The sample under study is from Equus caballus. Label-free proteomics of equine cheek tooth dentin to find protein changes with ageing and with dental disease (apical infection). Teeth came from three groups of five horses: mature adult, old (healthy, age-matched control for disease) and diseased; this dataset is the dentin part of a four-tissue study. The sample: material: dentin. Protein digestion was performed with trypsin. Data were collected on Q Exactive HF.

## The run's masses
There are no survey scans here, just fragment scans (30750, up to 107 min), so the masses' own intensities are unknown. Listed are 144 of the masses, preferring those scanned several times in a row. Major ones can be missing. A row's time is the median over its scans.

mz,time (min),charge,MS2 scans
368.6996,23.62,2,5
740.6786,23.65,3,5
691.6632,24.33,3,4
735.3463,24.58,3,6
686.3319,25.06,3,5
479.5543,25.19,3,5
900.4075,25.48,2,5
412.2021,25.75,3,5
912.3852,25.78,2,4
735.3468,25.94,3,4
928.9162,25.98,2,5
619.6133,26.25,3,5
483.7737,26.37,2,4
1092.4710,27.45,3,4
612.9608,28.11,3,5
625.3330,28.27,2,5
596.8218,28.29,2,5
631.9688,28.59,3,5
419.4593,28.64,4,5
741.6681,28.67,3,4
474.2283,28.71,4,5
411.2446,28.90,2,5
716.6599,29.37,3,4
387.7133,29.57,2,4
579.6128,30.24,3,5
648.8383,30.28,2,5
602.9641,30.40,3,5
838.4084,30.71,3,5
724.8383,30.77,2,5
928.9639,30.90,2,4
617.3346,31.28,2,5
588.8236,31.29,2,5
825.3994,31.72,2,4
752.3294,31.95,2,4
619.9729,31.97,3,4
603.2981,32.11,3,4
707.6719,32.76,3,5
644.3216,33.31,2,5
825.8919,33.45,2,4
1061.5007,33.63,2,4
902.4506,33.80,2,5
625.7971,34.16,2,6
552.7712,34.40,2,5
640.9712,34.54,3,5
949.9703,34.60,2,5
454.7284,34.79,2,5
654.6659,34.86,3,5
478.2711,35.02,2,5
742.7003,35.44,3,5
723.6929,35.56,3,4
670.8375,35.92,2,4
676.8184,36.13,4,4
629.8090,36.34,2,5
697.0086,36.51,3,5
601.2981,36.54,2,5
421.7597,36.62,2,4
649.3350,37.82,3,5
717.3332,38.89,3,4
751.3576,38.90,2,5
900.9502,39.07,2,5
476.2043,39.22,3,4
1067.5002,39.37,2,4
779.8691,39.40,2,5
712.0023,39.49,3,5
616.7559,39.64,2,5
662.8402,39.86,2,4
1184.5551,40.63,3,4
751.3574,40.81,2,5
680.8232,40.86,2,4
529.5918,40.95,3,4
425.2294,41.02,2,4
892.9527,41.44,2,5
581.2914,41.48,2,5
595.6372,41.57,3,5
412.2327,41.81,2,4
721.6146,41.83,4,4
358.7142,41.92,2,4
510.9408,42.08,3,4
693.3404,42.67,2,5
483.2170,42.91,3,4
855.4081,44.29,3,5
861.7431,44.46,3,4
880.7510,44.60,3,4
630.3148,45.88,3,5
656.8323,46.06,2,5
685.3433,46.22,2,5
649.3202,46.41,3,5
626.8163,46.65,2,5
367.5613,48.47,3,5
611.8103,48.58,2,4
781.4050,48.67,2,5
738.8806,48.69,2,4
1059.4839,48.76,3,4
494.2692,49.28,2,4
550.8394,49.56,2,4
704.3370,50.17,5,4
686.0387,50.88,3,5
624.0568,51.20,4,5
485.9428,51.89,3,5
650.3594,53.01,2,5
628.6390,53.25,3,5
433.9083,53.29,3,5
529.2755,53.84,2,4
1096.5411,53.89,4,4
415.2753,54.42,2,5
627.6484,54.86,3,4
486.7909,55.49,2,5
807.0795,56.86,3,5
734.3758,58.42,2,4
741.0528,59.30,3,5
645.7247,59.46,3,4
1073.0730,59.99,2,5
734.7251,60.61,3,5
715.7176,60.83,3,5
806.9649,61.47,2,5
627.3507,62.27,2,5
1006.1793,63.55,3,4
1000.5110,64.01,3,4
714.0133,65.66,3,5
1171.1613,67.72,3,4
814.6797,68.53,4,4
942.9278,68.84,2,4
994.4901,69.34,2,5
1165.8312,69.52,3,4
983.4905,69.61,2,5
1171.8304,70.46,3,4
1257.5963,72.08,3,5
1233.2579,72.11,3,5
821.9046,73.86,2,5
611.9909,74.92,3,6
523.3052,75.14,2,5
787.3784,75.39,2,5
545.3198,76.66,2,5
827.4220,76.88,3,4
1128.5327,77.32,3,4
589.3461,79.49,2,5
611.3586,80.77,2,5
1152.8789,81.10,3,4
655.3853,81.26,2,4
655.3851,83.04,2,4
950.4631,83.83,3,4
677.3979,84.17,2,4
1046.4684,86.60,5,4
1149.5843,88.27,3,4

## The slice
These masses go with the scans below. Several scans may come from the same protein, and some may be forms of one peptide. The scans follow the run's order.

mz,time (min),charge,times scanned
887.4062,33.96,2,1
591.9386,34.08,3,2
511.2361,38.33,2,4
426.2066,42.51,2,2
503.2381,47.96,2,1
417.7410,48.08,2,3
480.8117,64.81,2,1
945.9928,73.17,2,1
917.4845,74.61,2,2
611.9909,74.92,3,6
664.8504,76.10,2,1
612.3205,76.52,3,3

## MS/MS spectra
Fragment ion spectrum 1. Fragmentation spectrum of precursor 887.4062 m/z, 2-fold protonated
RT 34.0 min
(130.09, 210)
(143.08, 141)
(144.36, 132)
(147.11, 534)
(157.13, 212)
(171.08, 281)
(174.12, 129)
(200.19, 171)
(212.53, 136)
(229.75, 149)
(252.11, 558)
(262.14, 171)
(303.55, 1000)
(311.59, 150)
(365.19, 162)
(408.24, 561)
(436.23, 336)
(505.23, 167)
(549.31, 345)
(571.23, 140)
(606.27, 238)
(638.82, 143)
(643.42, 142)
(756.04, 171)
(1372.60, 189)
Call: AINHIM[Oxidation]EDLDTNEDK (prob. 0.90)
Assigned peaks: 130.09 y1-NH3; 147.11 y1; 157.13 a2; 262.14 y2; 365.19 INH internal; 408.24 a4; 436.23 b4; 505.23 y4; 549.31 b5; 606.27 y5

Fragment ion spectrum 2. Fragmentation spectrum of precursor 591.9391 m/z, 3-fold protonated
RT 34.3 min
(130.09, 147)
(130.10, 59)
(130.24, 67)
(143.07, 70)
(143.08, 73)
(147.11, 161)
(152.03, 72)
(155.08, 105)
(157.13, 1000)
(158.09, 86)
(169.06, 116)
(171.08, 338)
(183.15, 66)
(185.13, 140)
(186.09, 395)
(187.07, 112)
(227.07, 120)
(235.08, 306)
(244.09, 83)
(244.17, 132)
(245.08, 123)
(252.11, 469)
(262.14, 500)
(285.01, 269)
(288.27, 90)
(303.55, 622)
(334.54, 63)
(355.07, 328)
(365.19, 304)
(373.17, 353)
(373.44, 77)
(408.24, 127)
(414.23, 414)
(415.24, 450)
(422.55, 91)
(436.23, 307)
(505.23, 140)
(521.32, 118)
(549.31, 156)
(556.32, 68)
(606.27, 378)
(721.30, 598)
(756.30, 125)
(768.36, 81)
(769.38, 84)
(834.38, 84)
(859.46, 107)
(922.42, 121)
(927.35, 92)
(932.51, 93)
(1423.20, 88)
The same neutral mass as scan 1, at another charge and at about the same time. The peaks in common include scan 1's b4, b5, y1, y2, y4 and y5.
Call: AINHIM[Oxidation]EDLDTNEDK (prob. 0.99)
Assigned peaks: 130.09 y1-NH3; 147.11 y1; 157.13 a2; 185.13 b2; 262.14 y2; 365.19 INH internal; 373.17 y3-H2O; 408.24 a4; 436.23 b4; 505.23 y4; 521.32 a5; 549.31 b5; 606.27 y5; 721.30 y6; 834.38 y7

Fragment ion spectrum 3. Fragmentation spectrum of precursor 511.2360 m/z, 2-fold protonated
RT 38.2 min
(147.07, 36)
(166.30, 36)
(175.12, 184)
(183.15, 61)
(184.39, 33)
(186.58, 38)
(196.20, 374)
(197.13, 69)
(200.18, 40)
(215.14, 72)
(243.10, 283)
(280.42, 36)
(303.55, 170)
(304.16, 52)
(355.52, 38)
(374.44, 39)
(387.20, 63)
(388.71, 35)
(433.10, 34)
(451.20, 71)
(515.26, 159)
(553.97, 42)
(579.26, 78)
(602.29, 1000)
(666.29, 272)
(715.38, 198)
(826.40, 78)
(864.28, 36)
Call: [Acetyl]-AELSQM[Oxidation]ER (prob. 0.99)
Assigned peaks: 175.12 y1; 243.10 b2; 304.16 y2; 387.20 y3-CH4SO; 451.20 y3; 515.26 y4-CH4SO; 579.26 y4; 602.29 y5-CH4SO; 666.29 y5; 715.38 y6-CH4SO

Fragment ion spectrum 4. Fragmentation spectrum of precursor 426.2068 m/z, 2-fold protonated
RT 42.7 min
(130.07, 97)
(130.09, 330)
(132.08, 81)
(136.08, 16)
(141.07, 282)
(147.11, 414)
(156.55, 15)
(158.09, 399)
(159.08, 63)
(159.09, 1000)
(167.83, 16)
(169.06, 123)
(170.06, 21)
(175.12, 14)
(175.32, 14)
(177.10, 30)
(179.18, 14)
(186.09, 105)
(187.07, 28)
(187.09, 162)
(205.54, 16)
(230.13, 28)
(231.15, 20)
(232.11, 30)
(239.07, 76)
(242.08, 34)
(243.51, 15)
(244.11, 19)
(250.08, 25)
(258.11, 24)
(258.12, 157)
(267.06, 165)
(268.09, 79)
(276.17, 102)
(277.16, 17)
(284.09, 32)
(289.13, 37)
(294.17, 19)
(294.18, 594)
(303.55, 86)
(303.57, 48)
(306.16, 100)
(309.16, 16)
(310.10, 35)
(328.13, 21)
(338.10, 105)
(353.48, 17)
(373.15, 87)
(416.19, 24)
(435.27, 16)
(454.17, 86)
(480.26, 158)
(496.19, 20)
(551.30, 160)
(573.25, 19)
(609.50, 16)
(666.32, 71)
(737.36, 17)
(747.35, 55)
Call: NADAWFK (prob. 0.99)
Assigned peaks: 130.09 y1-NH3; 147.11 y1; 158.09 a2; 159.08 AD-CO internal; 159.09 imm. W; 169.06 b2-NH3; 186.09 b2; 187.07 AD internal; 230.13 AW-CO internal; 258.11 ADA internal; 258.12 AW internal; 276.17 y2-H2O; 277.16 y2-NH3; 284.09 b3-NH3; 294.18 y2; 373.15 DAW internal; 480.26 y3; 551.30 y4; 666.32 y5; 737.36 y6

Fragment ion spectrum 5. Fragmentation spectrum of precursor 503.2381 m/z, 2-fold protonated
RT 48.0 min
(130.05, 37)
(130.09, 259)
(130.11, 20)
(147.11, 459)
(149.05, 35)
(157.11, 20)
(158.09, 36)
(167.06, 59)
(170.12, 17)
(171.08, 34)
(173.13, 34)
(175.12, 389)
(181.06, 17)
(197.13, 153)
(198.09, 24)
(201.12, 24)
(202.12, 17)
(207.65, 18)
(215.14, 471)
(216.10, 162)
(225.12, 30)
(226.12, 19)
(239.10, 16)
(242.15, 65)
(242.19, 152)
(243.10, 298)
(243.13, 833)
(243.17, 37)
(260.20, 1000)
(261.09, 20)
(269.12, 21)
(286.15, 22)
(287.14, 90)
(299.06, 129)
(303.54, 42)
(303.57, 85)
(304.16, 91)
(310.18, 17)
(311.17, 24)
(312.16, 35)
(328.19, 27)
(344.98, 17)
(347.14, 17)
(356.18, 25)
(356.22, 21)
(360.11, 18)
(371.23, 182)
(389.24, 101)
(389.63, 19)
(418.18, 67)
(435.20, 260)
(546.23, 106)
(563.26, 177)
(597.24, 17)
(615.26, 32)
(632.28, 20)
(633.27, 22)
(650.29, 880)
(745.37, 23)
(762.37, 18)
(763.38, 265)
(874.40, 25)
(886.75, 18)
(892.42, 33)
Compared with scan 3, this peptide measures about 16.00 Da lighter. The peaks in common include scan 3's b2, y1 and y2. Shifted by that mass: scan 3's y3 to 435.20, y4 to 563.26, y5 to 650.29.
Call: [Acetyl]-AELSQMER (prob. 0.99)
Assigned peaks: 157.11 y1-H2O; 158.09 y1-NH3; 175.12 y1; 243.10 b2; 286.15 y2-H2O; 287.14 y2-NH3; 304.16 y2; 328.19 a3; 347.14 SQM internal; 356.18 b3; 418.18 y3-NH3; 435.20 y3; 546.23 y4-NH3; 563.26 y4; 632.28 y5-H2O; 633.27 y5-NH3; 650.29 y5; 745.37 y6-H2O; 763.38 y6; 874.40 y7-H2O; 892.42 y7

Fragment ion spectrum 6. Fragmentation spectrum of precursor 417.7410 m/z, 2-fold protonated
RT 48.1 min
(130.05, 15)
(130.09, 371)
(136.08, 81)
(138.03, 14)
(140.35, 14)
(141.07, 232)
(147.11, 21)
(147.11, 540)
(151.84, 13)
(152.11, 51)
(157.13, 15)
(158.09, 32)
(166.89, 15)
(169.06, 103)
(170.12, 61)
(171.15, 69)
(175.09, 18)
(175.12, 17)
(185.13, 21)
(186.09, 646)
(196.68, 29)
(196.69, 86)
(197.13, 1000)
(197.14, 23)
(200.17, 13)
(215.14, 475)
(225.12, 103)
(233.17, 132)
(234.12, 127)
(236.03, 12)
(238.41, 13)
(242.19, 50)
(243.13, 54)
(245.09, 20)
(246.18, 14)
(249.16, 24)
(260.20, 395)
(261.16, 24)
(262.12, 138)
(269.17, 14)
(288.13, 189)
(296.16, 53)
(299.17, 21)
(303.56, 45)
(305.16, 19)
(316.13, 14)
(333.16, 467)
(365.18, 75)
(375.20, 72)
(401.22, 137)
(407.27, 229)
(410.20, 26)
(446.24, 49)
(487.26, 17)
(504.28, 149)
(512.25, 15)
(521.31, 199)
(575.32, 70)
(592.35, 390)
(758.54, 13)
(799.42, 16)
Call: ELANFLK (prob. 0.99)
Assigned peaks: 130.09 y1-NH3; 147.11 y1; 157.13 LA-CO internal; 158.09 AN-CO internal; 185.13 LA internal; 186.09 AN internal; 215.14 a2; 225.12 b2-H2O; 234.12 NF-CO internal; 242.19 y2-H2O; 243.13 b2; 260.20 y2; 261.16 y4^2+; 262.12 NF internal; 296.16 b3-H2O; 299.17 LAN internal; 333.16 ANF internal; 375.20 NFL internal; 407.27 y3; 410.20 b4-H2O; 446.24 LANF internal; 504.28 y4-NH3; 521.31 y4; 575.32 y5-NH3; 592.35 y5

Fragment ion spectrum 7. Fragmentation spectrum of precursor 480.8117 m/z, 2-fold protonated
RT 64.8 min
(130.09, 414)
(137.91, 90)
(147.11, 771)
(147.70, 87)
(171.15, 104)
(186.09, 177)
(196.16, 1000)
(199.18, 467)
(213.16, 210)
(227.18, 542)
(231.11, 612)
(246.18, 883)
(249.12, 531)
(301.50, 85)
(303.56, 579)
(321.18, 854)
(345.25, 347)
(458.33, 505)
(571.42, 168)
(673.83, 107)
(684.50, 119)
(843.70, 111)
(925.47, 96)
Call: EFLILVVK (prob. 0.99)
Assigned peaks: 130.09 y1-NH3; 147.11 y1; 199.18 LI-CO internal; 213.16 LV internal; 227.18 LI internal; 246.18 y2; 249.12 a2; 345.25 y3; 458.33 y4; 571.42 y5; 684.50 y6

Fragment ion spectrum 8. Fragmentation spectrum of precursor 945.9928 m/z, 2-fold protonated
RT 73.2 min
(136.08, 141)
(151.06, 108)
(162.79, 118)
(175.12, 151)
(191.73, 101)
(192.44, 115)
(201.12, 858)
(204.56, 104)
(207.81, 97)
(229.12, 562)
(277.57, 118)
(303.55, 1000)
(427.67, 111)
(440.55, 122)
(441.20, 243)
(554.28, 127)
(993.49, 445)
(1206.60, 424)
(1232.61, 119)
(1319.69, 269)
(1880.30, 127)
Call: DIETIINVFH[Carbamidomethyl]QYSVR (prob. 0.30); or DLETIINVFH[Carbamidomethyl]QYSVR (prob. 0.05); or something else (prob. 0.65)
Assigned peaks (best match): 136.08 imm. Y; 175.12 y1; 201.12 a2; 229.12 b2; 441.20 b4-H2O; 554.28 b5-H2O; 993.49 y7; 1206.60 y9; 1319.69 y10

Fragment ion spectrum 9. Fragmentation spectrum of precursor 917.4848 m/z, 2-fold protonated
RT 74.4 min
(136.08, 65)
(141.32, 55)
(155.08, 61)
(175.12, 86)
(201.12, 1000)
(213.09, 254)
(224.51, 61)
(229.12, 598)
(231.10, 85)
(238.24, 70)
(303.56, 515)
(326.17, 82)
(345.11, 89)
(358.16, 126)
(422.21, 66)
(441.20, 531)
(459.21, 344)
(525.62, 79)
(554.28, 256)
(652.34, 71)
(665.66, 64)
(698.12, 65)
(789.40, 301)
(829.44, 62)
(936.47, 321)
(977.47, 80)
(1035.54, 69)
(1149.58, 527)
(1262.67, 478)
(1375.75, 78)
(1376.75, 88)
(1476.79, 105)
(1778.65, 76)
Call: DIETIINVFHQYSVR (prob. 0.70); or DLETIINVFHQYSVR (prob. 0.30)
Assigned peaks (best match): 136.08 imm. Y; 175.12 y1; 201.12 a2; 213.09 ET-H2O internal; 229.12 b2; 231.10 ET internal; 358.16 b3; 441.20 b4-H2O; 459.21 b4; 554.28 b5-H2O; 652.34 y5; 789.40 y6; 936.47 y7; 1035.54 y8; 1149.58 y9; 1262.67 y10; 1375.75 y11; 1376.75 y11 isotope; 1476.79 y12

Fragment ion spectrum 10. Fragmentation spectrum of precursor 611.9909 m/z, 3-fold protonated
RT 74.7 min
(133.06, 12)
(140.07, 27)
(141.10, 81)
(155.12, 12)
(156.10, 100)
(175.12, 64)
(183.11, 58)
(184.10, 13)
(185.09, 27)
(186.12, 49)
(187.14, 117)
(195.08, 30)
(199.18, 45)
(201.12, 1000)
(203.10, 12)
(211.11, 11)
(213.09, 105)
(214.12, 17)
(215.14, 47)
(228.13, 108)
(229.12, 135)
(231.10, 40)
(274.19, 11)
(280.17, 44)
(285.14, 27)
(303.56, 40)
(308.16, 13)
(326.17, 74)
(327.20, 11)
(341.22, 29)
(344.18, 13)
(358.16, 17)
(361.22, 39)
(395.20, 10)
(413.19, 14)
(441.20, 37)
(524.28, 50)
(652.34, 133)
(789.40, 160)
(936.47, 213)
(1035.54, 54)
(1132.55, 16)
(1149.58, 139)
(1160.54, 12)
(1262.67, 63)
Call: DIETIINVFHQYSVR (prob. 0.70); or DLETIINVFHQYSVR (prob. 0.30)
Assigned peaks (best match): 175.12 y1; 186.12 NV-CO internal; 187.14 TI-CO internal; 201.12 a2; 203.10 ET-CO internal; 211.11 b2-H2O; 213.09 ET-H2O internal; 214.12 NV internal; 215.14 TI internal; 228.13 IN internal; 229.12 b2; 231.10 ET internal; 274.19 y2; 285.14 FH internal; 326.17 IET-H2O internal; 327.20 INV internal; 341.22 IIN internal; 344.18 IET internal; 358.16 b3; 361.22 y3; 395.20 y6^2+; 413.19 FHQ internal; 441.20 b4-H2O; 524.28 y4; 652.34 y5; 789.40 y6; 936.47 y7; 1035.54 y8; 1132.55 y9-NH3; 1149.58 y9; 1262.67 y10

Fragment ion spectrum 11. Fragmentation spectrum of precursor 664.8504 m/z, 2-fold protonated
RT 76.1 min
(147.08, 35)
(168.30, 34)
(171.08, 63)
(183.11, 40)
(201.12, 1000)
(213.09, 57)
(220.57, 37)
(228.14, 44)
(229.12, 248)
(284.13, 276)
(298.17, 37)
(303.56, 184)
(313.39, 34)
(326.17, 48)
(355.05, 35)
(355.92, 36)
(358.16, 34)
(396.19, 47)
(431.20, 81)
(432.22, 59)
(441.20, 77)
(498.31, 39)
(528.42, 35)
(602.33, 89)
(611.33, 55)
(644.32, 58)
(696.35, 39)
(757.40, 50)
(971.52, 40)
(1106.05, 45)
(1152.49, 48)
Call: DIETIINVFHQ (prob. 0.80); or DLETIINVFHQ (prob. 0.15)
Assigned peaks (best match): 201.12 a2; 228.14 IN internal; 229.12 b2; 284.13 y2; 358.16 b3; 431.20 y3; 441.20 b4-H2O; 644.32 y5; 757.40 y6

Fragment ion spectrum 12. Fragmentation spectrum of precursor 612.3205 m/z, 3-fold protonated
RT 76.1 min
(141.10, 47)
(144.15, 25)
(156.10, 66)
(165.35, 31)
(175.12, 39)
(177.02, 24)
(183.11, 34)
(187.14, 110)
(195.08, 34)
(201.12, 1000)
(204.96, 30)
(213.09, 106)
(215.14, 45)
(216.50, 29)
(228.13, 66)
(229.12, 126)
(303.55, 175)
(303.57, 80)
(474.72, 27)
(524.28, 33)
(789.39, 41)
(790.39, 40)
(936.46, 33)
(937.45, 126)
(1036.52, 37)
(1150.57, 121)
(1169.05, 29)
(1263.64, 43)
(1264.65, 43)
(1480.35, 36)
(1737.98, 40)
Call: DIETIINVFHQ[Deamidated]YSVR (prob. 0.80); or DLETIINVFHQ[Deamidated]YSVR (prob. 0.15)
Assigned peaks (best match): 175.12 y1; 187.14 TI-CO internal; 201.12 a2; 215.14 TI internal; 228.13 IN internal; 229.12 b2; 524.28 y4; 790.39 y6; 937.45 y7; 1036.52 y8; 1150.57 y9; 1263.64 y10; 1264.65 y10 isotope

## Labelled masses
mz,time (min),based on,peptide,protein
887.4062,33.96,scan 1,AINHIM[Oxidation]EDLDTNEDK,S100A9
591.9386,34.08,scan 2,AINHIM[Oxidation]EDLDTNEDK,S100A9
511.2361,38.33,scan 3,[Acetyl]-AELSQM[Oxidation]ER,S100A9
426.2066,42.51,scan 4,NADAWFK,Protein S100-A8 (A0A9L0R7M6)
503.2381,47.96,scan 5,[Acetyl]-AELSQMER,S100A9
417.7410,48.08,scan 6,ELANFLK,S100A9
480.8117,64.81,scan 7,EFLILVVK,Protein S100-A8 (A0A9L0R7M6)
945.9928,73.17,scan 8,DIETIINVFH[Carbamidomethyl]QYSVR (only a guess),"S100A9, if the peptide is right"
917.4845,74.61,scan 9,DIETIINVFHQYSVR (I or L uncertain),S100A9
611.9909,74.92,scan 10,DIETIINVFHQYSVR (I or L uncertain),S100A9
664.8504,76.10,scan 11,DIETIINVFHQ (I or L uncertain),S100A9
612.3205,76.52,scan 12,DIETIINVFHQ[Deamidated]YSVR (I or L uncertain),S100A9

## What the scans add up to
- Scans 1, 2, 3, 5, 6, 9, 10, 11 and 12: 5 peptides of Protein S100-A9 (S100A9, A0A9L0SP56). These scans cover residues 126-148, 167-173 and 181-195 of its 255 residues. Scan 8 may belong here too.
- Scans 4 and 7: 2 peptides of Protein S100-A8 (A0A9L0R7M6). These scans cover residues 192-198 and 212-219 of its 231 residues.